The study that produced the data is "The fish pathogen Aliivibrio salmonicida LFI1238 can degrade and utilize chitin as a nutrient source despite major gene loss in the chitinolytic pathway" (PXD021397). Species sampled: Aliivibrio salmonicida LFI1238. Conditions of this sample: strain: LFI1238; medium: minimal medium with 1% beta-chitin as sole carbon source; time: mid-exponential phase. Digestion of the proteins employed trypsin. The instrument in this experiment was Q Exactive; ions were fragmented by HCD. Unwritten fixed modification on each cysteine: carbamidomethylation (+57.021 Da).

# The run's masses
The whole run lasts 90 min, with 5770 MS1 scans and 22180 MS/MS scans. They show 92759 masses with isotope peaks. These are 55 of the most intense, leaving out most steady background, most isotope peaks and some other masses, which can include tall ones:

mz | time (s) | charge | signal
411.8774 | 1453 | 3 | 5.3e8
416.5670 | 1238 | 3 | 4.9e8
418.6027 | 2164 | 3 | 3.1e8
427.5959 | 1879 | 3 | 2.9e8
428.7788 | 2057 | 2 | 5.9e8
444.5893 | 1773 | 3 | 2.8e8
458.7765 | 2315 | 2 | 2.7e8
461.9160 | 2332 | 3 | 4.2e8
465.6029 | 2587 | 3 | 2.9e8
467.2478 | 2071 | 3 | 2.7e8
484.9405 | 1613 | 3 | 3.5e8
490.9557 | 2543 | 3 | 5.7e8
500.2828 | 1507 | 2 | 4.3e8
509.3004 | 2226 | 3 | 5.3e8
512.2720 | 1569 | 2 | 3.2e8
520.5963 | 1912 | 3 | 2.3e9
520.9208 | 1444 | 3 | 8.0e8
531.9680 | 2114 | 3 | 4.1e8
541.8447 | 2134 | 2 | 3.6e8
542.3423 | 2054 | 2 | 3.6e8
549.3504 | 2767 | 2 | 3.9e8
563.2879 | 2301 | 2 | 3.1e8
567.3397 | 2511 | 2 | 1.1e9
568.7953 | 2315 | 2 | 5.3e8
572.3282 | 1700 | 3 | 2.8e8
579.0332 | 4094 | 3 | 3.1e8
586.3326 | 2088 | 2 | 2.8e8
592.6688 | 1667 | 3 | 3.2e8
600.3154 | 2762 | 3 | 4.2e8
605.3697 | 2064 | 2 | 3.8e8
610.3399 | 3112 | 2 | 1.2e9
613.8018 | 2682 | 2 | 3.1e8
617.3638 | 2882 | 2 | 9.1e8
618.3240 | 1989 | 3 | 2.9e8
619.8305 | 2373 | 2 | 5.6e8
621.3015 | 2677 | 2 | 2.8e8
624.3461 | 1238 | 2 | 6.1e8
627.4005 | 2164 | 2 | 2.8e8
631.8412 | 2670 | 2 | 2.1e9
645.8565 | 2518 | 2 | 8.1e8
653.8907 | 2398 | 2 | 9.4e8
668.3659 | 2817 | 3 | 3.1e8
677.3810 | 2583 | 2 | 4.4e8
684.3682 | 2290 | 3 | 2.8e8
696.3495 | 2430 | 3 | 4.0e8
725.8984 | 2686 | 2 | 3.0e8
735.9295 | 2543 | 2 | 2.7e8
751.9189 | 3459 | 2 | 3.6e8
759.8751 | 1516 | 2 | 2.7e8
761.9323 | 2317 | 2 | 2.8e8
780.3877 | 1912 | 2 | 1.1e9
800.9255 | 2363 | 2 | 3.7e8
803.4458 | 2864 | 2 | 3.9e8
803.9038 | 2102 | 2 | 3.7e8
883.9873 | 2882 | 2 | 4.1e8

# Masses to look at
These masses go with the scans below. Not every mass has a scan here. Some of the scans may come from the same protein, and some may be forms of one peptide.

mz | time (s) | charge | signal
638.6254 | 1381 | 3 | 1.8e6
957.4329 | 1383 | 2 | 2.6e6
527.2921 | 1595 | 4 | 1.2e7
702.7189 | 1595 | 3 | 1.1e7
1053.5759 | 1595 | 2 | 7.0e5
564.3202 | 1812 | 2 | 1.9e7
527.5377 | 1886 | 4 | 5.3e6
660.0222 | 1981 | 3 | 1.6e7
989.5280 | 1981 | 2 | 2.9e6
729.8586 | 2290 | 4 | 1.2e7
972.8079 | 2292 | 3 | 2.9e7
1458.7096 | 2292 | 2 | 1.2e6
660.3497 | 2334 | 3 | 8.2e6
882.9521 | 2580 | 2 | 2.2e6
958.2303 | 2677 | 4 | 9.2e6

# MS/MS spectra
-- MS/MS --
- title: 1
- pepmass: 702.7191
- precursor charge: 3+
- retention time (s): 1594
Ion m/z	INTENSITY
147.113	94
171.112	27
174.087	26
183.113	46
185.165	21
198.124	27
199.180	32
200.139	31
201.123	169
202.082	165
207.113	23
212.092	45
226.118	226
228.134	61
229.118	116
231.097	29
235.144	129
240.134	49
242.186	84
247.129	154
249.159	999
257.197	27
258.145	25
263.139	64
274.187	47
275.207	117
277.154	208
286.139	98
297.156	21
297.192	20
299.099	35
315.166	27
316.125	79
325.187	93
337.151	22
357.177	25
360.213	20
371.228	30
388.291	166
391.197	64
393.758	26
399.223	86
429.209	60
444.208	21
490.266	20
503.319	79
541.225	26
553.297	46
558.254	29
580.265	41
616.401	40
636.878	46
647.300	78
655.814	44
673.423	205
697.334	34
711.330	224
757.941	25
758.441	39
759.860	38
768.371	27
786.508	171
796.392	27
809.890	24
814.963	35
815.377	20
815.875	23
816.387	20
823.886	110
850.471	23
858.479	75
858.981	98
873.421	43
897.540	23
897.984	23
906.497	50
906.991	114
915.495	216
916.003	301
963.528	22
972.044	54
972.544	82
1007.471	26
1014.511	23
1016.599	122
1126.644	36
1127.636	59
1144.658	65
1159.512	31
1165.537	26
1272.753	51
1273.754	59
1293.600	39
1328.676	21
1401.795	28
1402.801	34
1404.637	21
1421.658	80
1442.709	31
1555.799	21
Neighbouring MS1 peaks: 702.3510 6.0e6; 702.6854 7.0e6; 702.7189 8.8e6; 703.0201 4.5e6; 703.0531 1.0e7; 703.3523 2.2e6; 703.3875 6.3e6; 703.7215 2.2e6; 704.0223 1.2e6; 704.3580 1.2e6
What each peak is: 147.113 y1, 275.207 y2, 388.291 y3, 503.319 y4, 616.401 y5, 673.423 y6, 786.508 y7, 393.758 y7++, 1016.599 y9, 1144.658 y10, 1272.753 y11, 636.878 y11++, 1401.795 y12, 757.941 y13++, 814.963 y14++, 858.479 y15++, 915.495 y16++, 972.044 y17++, 277.154 b2, 391.197 b3, 257.197 y2-H2O, 897.540 y8-H2O, 1126.644 y10-H2O, 1127.636 y10-NH3, 906.497 y16-H2O++, 906.991 y16-NH3++, 963.528 y17-NH3++, 816.387 b7-H2O, 249.159 a2, 171.112 int LG, 174.087 int NS-CO, 200.139 int LN-CO, 201.123 int LD-CO, 202.082 int NS, 228.134 int LN, 229.118 int LD, 231.097 int TE, 240.134 int EK-H2O, 242.186 int LK, 258.145 int EK, 286.139 int GLD, 297.156 int LNS-H2O, 315.166 int LNS, 316.125 int NSN, 357.177 int NLE, 371.228 int LEK, 399.223 int LGLD, 429.209 int LNSN, 444.208 int SNLE, 758.441 y13++ iso1, 858.981 y15++ iso1, 916.003 y16++ iso1, 972.544 y17++ iso1, 1273.754 y11 iso1, 1402.801 y12 iso1
First choice: YLNSNLEKQTELGLDLKK
Match probability: 0.99
Source protein: Peptidyl-prolyl cis-trans isomerase (fkpA, B6EPR0)
Probably mixed in: VYAGVEHNHSAQQPQVLDI, charge 3, m/z 702.35; its peaks: 247.129 y2, 263.139 b2, 360.213 y3, 490.266 b5, 1007.471 b9, 1165.537 b11, 1293.600 b12, 1421.658 b13

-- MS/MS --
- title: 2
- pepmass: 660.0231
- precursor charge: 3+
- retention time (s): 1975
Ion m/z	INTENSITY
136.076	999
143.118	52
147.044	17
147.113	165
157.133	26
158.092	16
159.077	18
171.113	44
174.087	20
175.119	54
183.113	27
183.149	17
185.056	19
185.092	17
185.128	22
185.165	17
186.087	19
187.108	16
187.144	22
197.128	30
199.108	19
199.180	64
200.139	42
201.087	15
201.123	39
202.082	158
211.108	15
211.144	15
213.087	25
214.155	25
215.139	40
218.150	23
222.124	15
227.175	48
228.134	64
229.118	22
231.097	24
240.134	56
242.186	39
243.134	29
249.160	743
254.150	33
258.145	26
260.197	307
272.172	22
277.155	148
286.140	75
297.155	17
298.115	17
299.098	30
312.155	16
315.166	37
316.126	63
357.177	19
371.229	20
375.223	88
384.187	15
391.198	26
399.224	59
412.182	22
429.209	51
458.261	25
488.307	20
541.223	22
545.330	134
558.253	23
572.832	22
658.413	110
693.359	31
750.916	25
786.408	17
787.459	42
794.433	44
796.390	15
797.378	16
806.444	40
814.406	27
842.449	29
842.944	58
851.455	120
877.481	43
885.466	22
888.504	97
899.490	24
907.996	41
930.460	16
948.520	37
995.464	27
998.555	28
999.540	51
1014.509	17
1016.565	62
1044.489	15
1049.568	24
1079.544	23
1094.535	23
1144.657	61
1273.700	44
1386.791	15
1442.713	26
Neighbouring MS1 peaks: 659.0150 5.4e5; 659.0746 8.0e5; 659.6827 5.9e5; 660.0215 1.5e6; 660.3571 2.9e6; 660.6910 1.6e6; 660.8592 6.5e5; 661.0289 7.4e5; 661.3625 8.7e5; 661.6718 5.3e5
Compared with scan 1, the neutral mass is about 128.09 Da lighter. The peaks in common include scan 1's b2, b3 and y1. Moved by the same mass: that scan's y3 to 260.197 (y2 here), y4 to 375.223 (y3 here), y5 to 488.307 (y4 here), y6 to 545.330 (y5 here), y7 to 658.413 (y6 here).
What each peak is: 147.113 y1, 260.197 y2, 375.223 y3, 488.307 y4, 545.330 y5, 658.413 y6, 787.459 y7, 888.504 y8, 1016.565 y9, 1144.657 y10, 572.832 y10++, 1273.700 y11, 1386.791 y12, 750.916 y13++, 794.433 y14++, 851.455 y15++, 907.996 y16++, 277.155 b2, 391.198 b3, 242.186 y2-H2O, 998.555 y9-H2O, 999.540 y9-NH3, 842.449 y15-H2O++, 842.944 y15-NH3++, 899.490 y16-NH3++, 249.160 a2, 143.118 int LG-CO, 171.113 int LG, 174.087 int NS-CO, 200.139 int LN-CO, 201.123 int LD-CO, 202.082 int NS, 213.087 int TE-H2O, 215.139 int LE-CO, 228.134 int LN, 229.118 int LD, 231.097 int TE, 240.134 int EK-H2O, 243.134 int LE, 258.145 int EK, 286.140 int GLD, 297.155 int LNS-H2O, 298.115 int NSN-H2O, 315.166 int LNS, 316.126 int NSN, 357.177 int NLE, 371.229 int LEK, 399.224 int LGLD, 429.209 int LNSN, 136.076 Imm-Y
First choice: YLNSNLEKQTELGLDLK
Match probability: 0.99
Source protein: Peptidyl-prolyl cis-trans isomerase (fkpA, B6EPR0)

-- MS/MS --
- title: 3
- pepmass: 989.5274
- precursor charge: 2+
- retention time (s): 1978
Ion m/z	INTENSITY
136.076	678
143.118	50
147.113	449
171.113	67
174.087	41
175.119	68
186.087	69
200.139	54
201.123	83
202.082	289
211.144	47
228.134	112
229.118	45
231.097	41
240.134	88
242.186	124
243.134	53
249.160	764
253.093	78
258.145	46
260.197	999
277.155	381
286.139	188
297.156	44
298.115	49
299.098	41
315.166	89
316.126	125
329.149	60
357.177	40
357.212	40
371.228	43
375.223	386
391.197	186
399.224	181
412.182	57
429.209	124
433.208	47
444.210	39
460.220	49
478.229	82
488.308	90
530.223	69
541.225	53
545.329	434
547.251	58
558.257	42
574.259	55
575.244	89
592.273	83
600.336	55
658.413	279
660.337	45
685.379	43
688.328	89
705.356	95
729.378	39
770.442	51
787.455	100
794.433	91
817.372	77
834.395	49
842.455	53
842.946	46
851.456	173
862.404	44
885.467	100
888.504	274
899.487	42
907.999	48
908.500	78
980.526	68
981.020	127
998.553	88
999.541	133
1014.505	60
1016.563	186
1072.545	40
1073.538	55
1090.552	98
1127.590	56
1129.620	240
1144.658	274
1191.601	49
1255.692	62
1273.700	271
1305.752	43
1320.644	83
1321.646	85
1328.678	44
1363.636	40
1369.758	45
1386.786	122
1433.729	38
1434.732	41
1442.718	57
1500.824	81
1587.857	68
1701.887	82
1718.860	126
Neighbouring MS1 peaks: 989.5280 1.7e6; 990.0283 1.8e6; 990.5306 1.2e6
The same neutral mass as scan 2, at another charge and at about the same time. Recurring here: scan 2's y8, y9, y10, y11, y12, y14++, y15++ and y16++.
What each peak is: 147.113 y1, 260.197 y2, 375.223 y3, 488.308 y4, 545.329 y5, 658.413 y6, 787.455 y7, 888.504 y8, 1016.563 y9, 1144.658 y10, 1273.700 y11, 1386.786 y12, 1500.824 y13, 1587.857 y14, 794.433 y14++, 1701.887 y15, 851.456 y15++, 907.999 y16++, 277.155 b2, 391.197 b3, 478.229 b4, 592.273 b5, 705.356 b6, 834.395 b7, 1090.552 b9, 1191.601 b10, 1320.644 b11, 1433.729 b12, 1718.860 b15, 242.186 y2-H2O, 357.212 y3-H2O, 998.553 y9-H2O, 999.541 y9-NH3, 1255.692 y11-H2O, 1369.758 y12-NH3, 685.379 y12-NH3++, 842.455 y15-H2O++, 842.946 y15-NH3++, 899.487 y16-NH3++, 460.220 b4-H2O, 574.259 b5-H2O, 575.244 b5-NH3, 688.328 b6-NH3, 817.372 b7-NH3, 1072.545 b9-H2O, 249.160 a2, 980.526 prec-H2O++, 981.020 prec-NH3++, 143.118 int LG-CO, 171.113 int LG, 174.087 int NS-CO, 200.139 int LN-CO, 201.123 int LD-CO, 202.082 int NS, 228.134 int LN, 229.118 int LD, 231.097 int TE, 240.134 int EK-H2O, 243.134 int LE, 258.145 int EK, 286.139 int GLD, 297.156 int LNS-H2O, 298.115 int NSN-H2O, 315.166 int LNS, 316.126 int NSN, 357.177 int NLE, 371.228 int LEK, 399.224 int LGLD, 429.209 int LNSN, 444.210 int SNLE, 136.076 Imm-Y, 908.500 y16++ iso1, 1321.646 b11 iso1, 1434.732 b12 iso1
First choice: YLNSNLEKQTELGLDLK
Match probability: 0.99
Source protein: Peptidyl-prolyl cis-trans isomerase (fkpA, B6EPR0)

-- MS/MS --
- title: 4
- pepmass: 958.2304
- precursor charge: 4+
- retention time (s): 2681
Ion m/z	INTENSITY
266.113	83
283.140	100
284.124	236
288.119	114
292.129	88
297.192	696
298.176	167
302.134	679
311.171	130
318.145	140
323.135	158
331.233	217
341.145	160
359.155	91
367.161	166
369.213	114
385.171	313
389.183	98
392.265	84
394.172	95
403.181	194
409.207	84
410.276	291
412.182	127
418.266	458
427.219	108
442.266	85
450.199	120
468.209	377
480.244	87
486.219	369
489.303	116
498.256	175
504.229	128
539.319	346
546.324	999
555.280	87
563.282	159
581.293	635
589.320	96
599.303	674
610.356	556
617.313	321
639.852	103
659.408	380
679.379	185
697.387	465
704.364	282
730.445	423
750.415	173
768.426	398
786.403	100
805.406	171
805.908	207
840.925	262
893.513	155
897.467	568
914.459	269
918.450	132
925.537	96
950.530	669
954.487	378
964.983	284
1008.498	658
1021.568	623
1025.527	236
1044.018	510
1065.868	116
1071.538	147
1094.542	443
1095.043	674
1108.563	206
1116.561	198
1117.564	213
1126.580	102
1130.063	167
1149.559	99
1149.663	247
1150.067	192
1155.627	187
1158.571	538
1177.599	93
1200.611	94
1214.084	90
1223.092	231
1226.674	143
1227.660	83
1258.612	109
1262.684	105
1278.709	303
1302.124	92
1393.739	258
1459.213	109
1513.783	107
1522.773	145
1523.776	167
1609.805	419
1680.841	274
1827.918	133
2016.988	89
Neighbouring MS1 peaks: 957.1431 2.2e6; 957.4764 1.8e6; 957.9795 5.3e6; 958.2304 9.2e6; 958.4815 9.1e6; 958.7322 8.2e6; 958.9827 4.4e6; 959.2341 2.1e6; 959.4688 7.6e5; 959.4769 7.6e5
What each peak is: 331.233 y3, 418.266 y4, 489.303 y5, 546.324 y6, 659.408 y7, 730.445 y8, 893.513 y9, 950.530 y10, 1021.568 y11, 1149.663 y12, 1278.709 y13, 639.852 y13++, 1393.739 y14, 1522.773 y15, 1609.805 y16, 805.406 y16++, 1680.841 y17, 840.925 y17++, 1827.918 y18, 914.459 y18++, 964.983 y19++, 1008.498 y20++, 1044.018 y21++, 1094.542 y22++, 1130.063 y23++, 1158.571 y24++, 1223.092 y25++, 1258.612 y26++, 1302.124 y27++, 1071.538 y33+++, 302.134 b3, 403.181 b4, 504.229 b5, 617.313 b6, 1155.627 b11, 1513.783 b15, 1149.559 y24-H2O++, 1150.067 y24-NH3++, 1214.084 y25-H2O++, 284.124 b3-H2O, 385.171 b4-H2O, 486.219 b5-H2O, 599.303 b6-H2O, 589.320 a6, 288.119 int EAS, 292.129 int AGY, 297.192 int PAK, 359.155 int EASA, 410.276 int LPAK, 442.266 int AKIE, 539.319 int PAKIE, 610.356 int PAKIEA, 805.908 y16++ iso1, 1095.043 y22++ iso1, 1523.776 y15 iso1
First choice: TEATTLPAKIEASAEGATASTFASEDEKAGYAIGASLAK picked at isotope +1
Match probability: 0.99
Source protein: Peptidyl-prolyl cis-trans isomerase (fkpA, B6EPR0)

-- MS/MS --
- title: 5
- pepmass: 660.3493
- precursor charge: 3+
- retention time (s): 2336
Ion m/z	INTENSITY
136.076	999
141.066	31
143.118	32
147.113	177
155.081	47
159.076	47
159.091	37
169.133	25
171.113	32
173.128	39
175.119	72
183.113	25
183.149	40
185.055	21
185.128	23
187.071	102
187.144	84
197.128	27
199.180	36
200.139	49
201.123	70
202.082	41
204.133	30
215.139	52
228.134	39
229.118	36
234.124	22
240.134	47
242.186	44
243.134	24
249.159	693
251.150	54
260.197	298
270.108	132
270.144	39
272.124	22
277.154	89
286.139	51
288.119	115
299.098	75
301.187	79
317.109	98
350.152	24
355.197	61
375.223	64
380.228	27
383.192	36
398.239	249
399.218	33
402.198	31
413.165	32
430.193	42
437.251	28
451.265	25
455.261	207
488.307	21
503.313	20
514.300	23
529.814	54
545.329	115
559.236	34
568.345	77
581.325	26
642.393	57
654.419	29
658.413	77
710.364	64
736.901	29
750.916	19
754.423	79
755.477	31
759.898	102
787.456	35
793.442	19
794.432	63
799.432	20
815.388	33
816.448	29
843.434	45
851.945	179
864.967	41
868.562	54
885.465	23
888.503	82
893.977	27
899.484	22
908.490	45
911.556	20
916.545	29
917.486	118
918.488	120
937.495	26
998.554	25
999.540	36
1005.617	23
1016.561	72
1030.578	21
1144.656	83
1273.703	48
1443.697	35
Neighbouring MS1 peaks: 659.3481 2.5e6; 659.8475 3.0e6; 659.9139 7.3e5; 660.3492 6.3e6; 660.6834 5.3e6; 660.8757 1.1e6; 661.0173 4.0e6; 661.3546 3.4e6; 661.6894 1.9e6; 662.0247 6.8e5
Compared with scan 2, the neutral mass is about 0.98 Da heavier. Shared peaks include scan 2's y6, y7, y8, y9, y10, y11, y13++ and y14++. Moved by the same mass, divided by the ion's charge: that scan's y15++ to 851.945, y16++ to 908.490.
What each peak is: 147.113 y1, 260.197 y2, 375.223 y3, 488.307 y4, 545.329 y5, 658.413 y6, 787.456 y7, 888.503 y8, 1016.561 y9, 1144.656 y10, 1273.703 y11, 750.916 y13++, 794.432 y14++, 851.945 y15++, 908.490 y16++, 277.154 b2, 242.186 y2-H2O, 998.554 y9-H2O, 999.540 y9-NH3, 843.434 y15-NH3++, 899.484 y16-H2O++, 249.159 a2, 143.118 int LG-CO, 171.113 int LG, 200.139 int NL-CO, 201.123 int LN[+0.9840]-CO, 202.082 int SN, 215.139 int LE-CO, 228.134 int NL, 229.118 int LN[+0.9840], 243.134 int LE, 286.139 int GLD, 299.098 int N[+0.9840]SN-H2O, 317.109 int N[+0.9840]SN, 430.193 int LN[+0.9840]SN, 136.076 Imm-Y
First choice: YLN[+0.9840]SNLEKQTELGLDLK
Match probability: 0.90
Source protein: Peptidyl-prolyl cis-trans isomerase (fkpA, B6EPR0)

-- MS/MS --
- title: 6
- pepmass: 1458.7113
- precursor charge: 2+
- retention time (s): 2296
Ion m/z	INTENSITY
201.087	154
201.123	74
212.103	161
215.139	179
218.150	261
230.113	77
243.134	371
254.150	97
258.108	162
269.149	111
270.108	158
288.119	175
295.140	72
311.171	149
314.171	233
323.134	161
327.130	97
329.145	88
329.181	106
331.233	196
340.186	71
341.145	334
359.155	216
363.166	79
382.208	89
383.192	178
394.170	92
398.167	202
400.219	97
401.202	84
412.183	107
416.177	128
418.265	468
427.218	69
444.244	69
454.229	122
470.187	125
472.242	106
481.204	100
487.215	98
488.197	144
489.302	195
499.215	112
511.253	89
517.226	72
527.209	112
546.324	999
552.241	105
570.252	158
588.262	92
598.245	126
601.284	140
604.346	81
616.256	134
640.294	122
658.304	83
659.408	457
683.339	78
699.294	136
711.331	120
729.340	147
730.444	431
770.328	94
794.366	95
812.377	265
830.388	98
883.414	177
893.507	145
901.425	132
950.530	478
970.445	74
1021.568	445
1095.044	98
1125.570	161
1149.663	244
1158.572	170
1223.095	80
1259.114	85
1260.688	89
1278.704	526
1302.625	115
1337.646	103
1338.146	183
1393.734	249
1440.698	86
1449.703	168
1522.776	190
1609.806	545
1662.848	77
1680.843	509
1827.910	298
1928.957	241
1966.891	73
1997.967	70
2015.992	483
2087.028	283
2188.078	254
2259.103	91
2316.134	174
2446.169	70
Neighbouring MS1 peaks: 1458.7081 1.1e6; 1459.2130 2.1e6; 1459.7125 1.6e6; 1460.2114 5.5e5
What each peak is: 218.150 y2, 331.233 y3, 418.265 y4, 489.302 y5, 546.324 y6, 659.408 y7, 730.444 y8, 893.507 y9, 950.530 y10, 1021.568 y11, 1149.663 y12, 1278.704 y13, 1393.734 y14, 1522.776 y15, 1609.806 y16, 1680.843 y17, 1827.910 y18, 1928.957 y19, 2015.992 y20, 2087.028 y21, 2188.078 y22, 2259.103 y23, 2316.134 y24, 1158.572 y24++, 1223.095 y25++, 1337.646 y28++, 243.134 b2, 314.171 b3, 401.202 b4, 472.242 b5, 601.284 b6, 658.304 b7, 729.340 b8, 830.388 b9, 901.425 b10, 1966.891 b20, 201.123 y2-NH3, 1260.688 y13-H2O, 1997.967 y20-H2O, 383.192 b4-H2O, 454.229 b5-H2O, 640.294 b7-H2O, 711.331 b8-H2O, 812.377 b9-H2O, 883.414 b10-H2O, 970.445 b11-H2O, 215.139 a2, 444.244 a5, 1449.703 prec-H2O++, 201.087 int EA, 212.103 int ASA-H2O, 230.113 int ASA, 258.108 int AEG, 270.108 int EAS-H2O, 288.119 int EAS, 311.171 int EKA-H2O, 329.145 int AEGA, 329.181 int EKA, 359.155 int EASA, 363.166 int AGYA, 1338.146 y28++ iso1
First choice: IEASAEGATASTFASEDEKAGYAIGASLAK
Match probability: 0.99
Source protein: Peptidyl-prolyl cis-trans isomerase (fkpA, B6EPR0)

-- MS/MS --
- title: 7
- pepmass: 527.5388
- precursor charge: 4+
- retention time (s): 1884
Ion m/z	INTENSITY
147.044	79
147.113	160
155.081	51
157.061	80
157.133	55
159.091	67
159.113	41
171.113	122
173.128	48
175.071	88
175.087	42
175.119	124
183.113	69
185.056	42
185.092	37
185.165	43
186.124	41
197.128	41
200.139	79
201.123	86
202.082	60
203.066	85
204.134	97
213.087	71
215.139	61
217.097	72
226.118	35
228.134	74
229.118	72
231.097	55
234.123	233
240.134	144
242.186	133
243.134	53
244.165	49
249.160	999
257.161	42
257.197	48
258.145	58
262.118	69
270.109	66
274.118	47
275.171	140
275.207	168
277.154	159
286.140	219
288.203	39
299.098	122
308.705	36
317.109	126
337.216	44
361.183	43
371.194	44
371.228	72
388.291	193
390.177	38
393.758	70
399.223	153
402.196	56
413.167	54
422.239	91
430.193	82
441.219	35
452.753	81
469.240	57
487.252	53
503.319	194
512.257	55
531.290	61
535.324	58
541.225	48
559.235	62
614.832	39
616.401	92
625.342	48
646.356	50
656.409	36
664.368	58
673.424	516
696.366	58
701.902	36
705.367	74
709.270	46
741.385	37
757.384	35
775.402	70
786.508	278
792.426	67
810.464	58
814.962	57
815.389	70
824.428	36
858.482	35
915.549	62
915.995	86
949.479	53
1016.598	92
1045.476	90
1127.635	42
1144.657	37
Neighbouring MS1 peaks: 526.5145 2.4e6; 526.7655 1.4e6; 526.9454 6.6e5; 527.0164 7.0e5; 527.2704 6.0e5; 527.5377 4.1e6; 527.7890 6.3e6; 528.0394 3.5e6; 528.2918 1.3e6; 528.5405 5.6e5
Relative to scan 1, this peptide measures about 0.99 Da heavier. The peaks in common include that scan's y5, y6, y7, y7++, y9, y10, y14++ and y15++. Shifted by that mass, divided by the ion's charge: scan 1's y16++ to 915.995.
What each peak is: 147.113 y1, 275.207 y2, 388.291 y3, 503.319 y4, 616.401 y5, 308.705 y5++, 673.424 y6, 337.216 y6++, 786.508 y7, 393.758 y7++, 915.549 y8, 1016.598 y9, 1144.657 y10, 814.962 y14++, 858.482 y15++, 915.995 y16++, 277.154 b2, 257.197 y2-H2O, 1127.635 y10-NH3, 249.160 a2, 286.140 int GLD, 299.098 int N[+0.9840]SN-H2O, 317.109 int N[+0.9840]SN, 371.228 int LEK, 399.223 int LGLD, 430.193 int LN[+0.9840]SN, 487.252 int EKQT
First choice: YLN[+0.9840]SNLEKQTELGLDLKK
Match probability: 0.80
Alternatives: YLNSN[+0.9840]LEKQTELGLDLKK, probability 0.05
Source protein: Peptidyl-prolyl cis-trans isomerase (fkpA, B6EPR0)

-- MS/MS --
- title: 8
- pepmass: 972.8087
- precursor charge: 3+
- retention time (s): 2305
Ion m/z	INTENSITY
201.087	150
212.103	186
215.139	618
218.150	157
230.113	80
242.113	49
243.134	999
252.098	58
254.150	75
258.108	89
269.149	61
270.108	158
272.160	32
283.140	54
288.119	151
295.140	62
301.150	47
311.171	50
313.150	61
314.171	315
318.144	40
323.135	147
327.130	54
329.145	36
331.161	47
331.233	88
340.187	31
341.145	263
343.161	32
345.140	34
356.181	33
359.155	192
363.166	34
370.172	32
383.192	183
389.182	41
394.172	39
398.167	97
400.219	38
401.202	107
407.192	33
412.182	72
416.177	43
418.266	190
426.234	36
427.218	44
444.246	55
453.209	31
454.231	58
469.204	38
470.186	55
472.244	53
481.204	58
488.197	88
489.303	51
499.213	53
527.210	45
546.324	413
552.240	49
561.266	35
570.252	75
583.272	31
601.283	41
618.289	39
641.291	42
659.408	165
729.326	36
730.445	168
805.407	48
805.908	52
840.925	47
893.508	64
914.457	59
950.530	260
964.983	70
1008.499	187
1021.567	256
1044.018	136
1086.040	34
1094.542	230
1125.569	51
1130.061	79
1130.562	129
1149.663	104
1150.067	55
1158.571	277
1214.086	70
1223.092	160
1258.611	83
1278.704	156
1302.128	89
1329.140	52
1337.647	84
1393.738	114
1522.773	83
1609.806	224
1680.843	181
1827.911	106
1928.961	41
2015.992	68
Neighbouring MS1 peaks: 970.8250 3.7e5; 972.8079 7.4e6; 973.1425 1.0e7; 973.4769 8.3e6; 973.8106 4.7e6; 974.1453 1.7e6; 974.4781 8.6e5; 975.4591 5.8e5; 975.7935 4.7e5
The same neutral mass as scan 6, in a different charge state and at about the same time. Shared peaks include that scan's y16, y17, y18, y19, y20, y24++, y25++ and y28++.
What each peak is: 218.150 y2, 331.233 y3, 418.266 y4, 489.303 y5, 546.324 y6, 659.408 y7, 730.445 y8, 893.508 y9, 950.530 y10, 1021.567 y11, 1149.663 y12, 1278.704 y13, 1393.738 y14, 1522.773 y15, 1609.806 y16, 805.407 y16++, 1680.843 y17, 840.925 y17++, 1827.911 y18, 914.457 y18++, 1928.961 y19, 964.983 y19++, 2015.992 y20, 1008.499 y20++, 1044.018 y21++, 1094.542 y22++, 1130.061 y23++, 1158.571 y24++, 1223.092 y25++, 1258.611 y26++, 1302.128 y27++, 1337.647 y28++, 243.134 b2, 314.171 b3, 401.202 b4, 472.244 b5, 601.283 b6, 1150.067 y24-NH3++, 1214.086 y25-H2O++, 1329.140 y28-NH3++, 383.192 b4-H2O, 454.231 b5-H2O, 583.272 b6-H2O, 215.139 a2, 444.246 a5, 201.087 int EA, 212.103 int ASA-H2O, 230.113 int ASA, 254.150 int ASL-H2O, 258.108 int AEG, 270.108 int EAS-H2O, 272.160 int ASL, 288.119 int EAS, 301.150 int GATA, 329.145 int AEGA, 331.161 int ATAS, 345.140 int SAEG, 359.155 int EASA, 363.166 int AGYA, 407.192 int ASTF, 805.908 y16++ iso1, 1130.562 y23++ iso1
First choice: IEASAEGATASTFASEDEKAGYAIGASLAK
Match probability: 0.99
Source protein: Peptidyl-prolyl cis-trans isomerase (fkpA, B6EPR0)

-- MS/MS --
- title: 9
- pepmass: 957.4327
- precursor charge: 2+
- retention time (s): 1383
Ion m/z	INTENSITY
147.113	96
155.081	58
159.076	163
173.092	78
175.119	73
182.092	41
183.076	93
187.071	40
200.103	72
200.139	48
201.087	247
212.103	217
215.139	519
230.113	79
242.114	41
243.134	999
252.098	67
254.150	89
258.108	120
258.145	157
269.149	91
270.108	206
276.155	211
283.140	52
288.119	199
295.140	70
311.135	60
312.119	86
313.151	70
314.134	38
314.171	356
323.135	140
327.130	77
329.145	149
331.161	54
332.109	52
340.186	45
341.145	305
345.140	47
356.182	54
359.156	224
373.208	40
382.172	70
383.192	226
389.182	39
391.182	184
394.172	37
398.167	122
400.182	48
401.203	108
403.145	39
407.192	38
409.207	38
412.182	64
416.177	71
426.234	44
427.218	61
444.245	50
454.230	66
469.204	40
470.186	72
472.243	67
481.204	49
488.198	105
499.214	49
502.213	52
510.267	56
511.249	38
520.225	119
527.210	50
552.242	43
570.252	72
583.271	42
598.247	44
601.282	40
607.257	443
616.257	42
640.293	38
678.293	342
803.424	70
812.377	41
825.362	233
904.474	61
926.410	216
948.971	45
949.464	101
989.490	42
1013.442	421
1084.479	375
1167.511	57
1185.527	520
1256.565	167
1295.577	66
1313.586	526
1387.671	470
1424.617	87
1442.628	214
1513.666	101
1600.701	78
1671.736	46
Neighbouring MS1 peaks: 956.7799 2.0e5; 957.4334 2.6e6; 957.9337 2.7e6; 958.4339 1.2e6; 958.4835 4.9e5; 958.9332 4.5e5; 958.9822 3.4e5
Relative to scan 8, the neutral mass is about 1002.55 Da lighter. Recurring here: scan 8's b2, b3, b4, b5 and b6. Shifted by that mass: scan 8's y12 to 147.113 (y1 here), y13 to 276.155 (y2 here), y14 to 391.182 (y3 here), y15 to 520.225 (y4 here), y16 to 607.257 (y5 here).
What each peak is: 147.113 y1, 276.155 y2, 391.182 y3, 520.225 y4, 607.257 y5, 678.293 y6, 825.362 y7, 926.410 y8, 1013.442 y9, 1084.479 y10, 1185.527 y11, 1256.565 y12, 1313.586 y13, 1442.628 y14, 1513.666 y15, 1600.701 y16, 1671.736 y17, 243.134 b2, 314.171 b3, 401.203 b4, 472.243 b5, 601.282 b6, 258.145 y2-H2O, 502.213 y4-H2O, 1167.511 y11-H2O, 1295.577 y13-H2O, 1424.617 y14-H2O, 383.192 b4-H2O, 454.230 b5-H2O, 583.271 b6-H2O, 640.293 b7-H2O, 812.377 b9-H2O, 215.139 a2, 373.208 a4, 444.245 a5, 155.081 int AT-H2O, 159.076 int AS, 173.092 int AT, 183.076 int EA-H2O, 187.071 int EG, 201.087 int EA, 212.103 int ASA-H2O, 230.113 int ASA, 258.108 int AEG, 270.108 int EAS-H2O, 288.119 int EAS, 329.145 int AEGA, 331.161 int ATAS, 332.109 int SED, 345.140 int SAEG, 359.156 int EASA, 403.145 int ASED, 407.192 int ASTF
First choice: IEASAEGATASTFASEDEK
Match probability: 0.99
Source protein: Peptidyl-prolyl cis-trans isomerase (fkpA, B6EPR0)

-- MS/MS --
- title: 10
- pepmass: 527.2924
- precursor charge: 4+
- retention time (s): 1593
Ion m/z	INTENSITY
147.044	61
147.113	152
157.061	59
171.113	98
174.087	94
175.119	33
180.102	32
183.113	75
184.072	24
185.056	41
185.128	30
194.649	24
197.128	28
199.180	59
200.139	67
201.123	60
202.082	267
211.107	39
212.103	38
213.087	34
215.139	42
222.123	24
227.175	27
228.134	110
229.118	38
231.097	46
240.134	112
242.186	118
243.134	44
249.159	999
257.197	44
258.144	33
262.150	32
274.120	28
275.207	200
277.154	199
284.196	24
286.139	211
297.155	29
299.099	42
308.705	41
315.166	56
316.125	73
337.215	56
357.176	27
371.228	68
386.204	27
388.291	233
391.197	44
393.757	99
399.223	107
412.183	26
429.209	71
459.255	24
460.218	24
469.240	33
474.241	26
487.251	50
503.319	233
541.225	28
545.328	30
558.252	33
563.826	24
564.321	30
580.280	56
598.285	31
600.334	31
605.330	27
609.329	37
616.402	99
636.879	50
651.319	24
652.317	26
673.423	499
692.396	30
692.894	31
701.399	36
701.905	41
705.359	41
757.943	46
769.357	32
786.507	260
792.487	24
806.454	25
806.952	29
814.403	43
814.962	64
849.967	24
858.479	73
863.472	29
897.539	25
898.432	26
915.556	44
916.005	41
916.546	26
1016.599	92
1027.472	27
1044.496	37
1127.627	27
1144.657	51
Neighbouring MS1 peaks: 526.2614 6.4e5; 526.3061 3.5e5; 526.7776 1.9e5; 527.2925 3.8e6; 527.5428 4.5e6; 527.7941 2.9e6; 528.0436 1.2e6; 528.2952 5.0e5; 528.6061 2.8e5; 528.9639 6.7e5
The same neutral mass as scan 1, in a different charge state and at about the same time. The peaks in common include that scan's y7, y7++, y9, y10, y11++, y13++, y14++ and y15++.
What each peak is: 147.113 y1, 275.207 y2, 388.291 y3, 194.649 y3++, 503.319 y4, 616.402 y5, 308.705 y5++, 673.423 y6, 337.215 y6++, 786.507 y7, 393.757 y7++, 915.556 y8, 1016.599 y9, 1144.657 y10, 636.879 y11++, 701.399 y12++, 757.943 y13++, 814.962 y14++, 858.479 y15++, 277.154 b2, 391.197 b3, 705.359 b6, 257.197 y2-H2O, 897.539 y8-H2O, 1127.627 y10-NH3, 563.826 y10-H2O++, 564.321 y10-NH3++, 692.396 y12-H2O++, 692.894 y12-NH3++, 806.454 y14-NH3++, 849.967 y15-NH3++, 460.218 b4-H2O, 652.317 b11-NH3++, 249.159 a2, 171.113 int LG, 174.087 int NS-CO, 184.072 int NS-H2O, 200.139 int LN-CO, 201.123 int LD-CO, 202.082 int NS, 213.087 int TE-H2O, 215.139 int LE-CO, 228.134 int LN, 229.118 int LD, 231.097 int TE, 240.134 int EK-H2O, 242.186 int LK, 243.134 int LE, 258.144 int EK, 284.196 int LGL, 286.139 int GLD, 297.155 int LNS-H2O, 315.166 int LNS, 316.125 int NSN, 357.176 int NLE, 371.228 int LEK, 386.204 int EKQ, 399.223 int LGLD, 429.209 int LNSN, 487.251 int EKQT, 701.905 y12++ iso1, 806.952 y14-NH3++ iso1
First choice: YLNSNLEKQTELGLDLKK
Match probability: 0.99
Source protein: Peptidyl-prolyl cis-trans isomerase (fkpA, B6EPR0)

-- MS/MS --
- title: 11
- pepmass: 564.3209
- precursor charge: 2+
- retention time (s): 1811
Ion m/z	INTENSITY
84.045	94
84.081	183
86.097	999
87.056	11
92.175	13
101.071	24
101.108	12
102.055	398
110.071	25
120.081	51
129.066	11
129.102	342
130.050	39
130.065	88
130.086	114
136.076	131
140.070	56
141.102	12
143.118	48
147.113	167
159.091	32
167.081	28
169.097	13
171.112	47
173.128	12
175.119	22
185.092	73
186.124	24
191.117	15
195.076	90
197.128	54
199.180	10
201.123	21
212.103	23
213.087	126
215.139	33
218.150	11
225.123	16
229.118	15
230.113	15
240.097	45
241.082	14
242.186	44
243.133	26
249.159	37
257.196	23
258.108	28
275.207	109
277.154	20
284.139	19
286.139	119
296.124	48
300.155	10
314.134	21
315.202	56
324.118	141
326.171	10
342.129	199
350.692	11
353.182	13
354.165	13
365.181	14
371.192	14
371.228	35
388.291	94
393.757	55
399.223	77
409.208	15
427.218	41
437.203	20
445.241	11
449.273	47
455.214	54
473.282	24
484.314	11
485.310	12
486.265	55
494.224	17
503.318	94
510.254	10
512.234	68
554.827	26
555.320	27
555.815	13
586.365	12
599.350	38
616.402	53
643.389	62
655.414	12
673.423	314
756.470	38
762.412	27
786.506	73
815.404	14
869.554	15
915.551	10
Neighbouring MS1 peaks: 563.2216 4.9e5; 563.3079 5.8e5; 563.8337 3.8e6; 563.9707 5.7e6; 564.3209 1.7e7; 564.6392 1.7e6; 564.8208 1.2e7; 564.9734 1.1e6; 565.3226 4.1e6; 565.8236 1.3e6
Compared with scan 1, this peptide measures about 978.51 Da lighter. The peaks in common include scan 1's y1, y2, y3, y4, y5, y6, y7 and y7++.
What each peak is: 147.113 y1, 275.207 y2, 388.291 y3, 503.318 y4, 616.402 y5, 673.423 y6, 786.506 y7, 393.757 y7++, 915.551 y8, 213.087 b2, 342.129 b3, 455.214 b4, 512.234 b5, 129.102 y1-H2O, 130.086 y1-NH3, 257.196 y2-H2O, 485.310 y4-H2O, 655.414 y6-H2O, 449.273 y8-H2O++, 195.076 b2-H2O, 324.118 b3-H2O, 437.203 b4-H2O, 494.224 b5-H2O, 84.045 a1, 185.092 a2, 314.134 a3, 427.218 a4, 143.118 int LG-CO, 171.112 int LG, 201.123 int LD-CO, 215.139 int EL-CO, 225.123 int EL-H2O, 229.118 int LD, 242.186 int LK, 243.133 int EL, 286.139 int GLD, 300.155 int ELG, 399.223 int LGLD, 84.081 Imm-K-NH3, 86.097 Imm-L/I, 101.071 Imm-Q, 101.108 Imm-K, 102.055 Imm-E
First choice: [-17.0265]-QTELGLDLKK
Match probability: 0.99
Source protein: Peptidyl-prolyl cis-trans isomerase (fkpA, B6EPR0)
Probably mixed in: KSTQPWSIYLGNPAK, charge 3, m/z 563.97; its peaks: 218.150 y2, 315.202 y3, 445.241 b4, 486.265 y5, 599.350 y6, 762.412 y7, 815.404 b7

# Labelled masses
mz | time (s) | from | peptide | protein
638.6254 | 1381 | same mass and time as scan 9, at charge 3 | IEASAEGATASTFASEDEK | fkpA
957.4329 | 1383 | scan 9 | IEASAEGATASTFASEDEK | fkpA
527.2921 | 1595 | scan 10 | YLNSNLEKQTELGLDLKK | fkpA
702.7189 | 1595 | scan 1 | YLNSNLEKQTELGLDLKK | fkpA
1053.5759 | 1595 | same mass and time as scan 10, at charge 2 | YLNSNLEKQTELGLDLKK | fkpA
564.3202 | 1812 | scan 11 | [-17.0265]-QTELGLDLKK | fkpA
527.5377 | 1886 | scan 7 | YLN[+0.9840]SNLEKQTELGLDLKK (uncertain) | fkpA
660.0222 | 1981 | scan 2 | YLNSNLEKQTELGLDLK | fkpA
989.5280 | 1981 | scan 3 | YLNSNLEKQTELGLDLK | fkpA
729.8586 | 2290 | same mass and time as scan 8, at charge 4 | IEASAEGATASTFASEDEKAGYAIGASLAK | fkpA
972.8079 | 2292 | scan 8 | IEASAEGATASTFASEDEKAGYAIGASLAK | fkpA
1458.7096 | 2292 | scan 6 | IEASAEGATASTFASEDEKAGYAIGASLAK | fkpA
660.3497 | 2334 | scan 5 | YLN[+0.9840]SNLEKQTELGLDLK | fkpA
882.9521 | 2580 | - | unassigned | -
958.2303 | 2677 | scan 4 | TEATTLPAKIEASAEGATASTFASEDEKAGYAIGASLAK picked at isotope +1 | fkpA

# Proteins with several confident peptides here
- Scans 1, 2, 3, 4, 5, 6, 7, 8, 9, 10 and 11: 6 peptides of Peptidyl-prolyl cis-trans isomerase (fkpA, B6EPR0). These scans cover residues 28-84 of its 264 residues.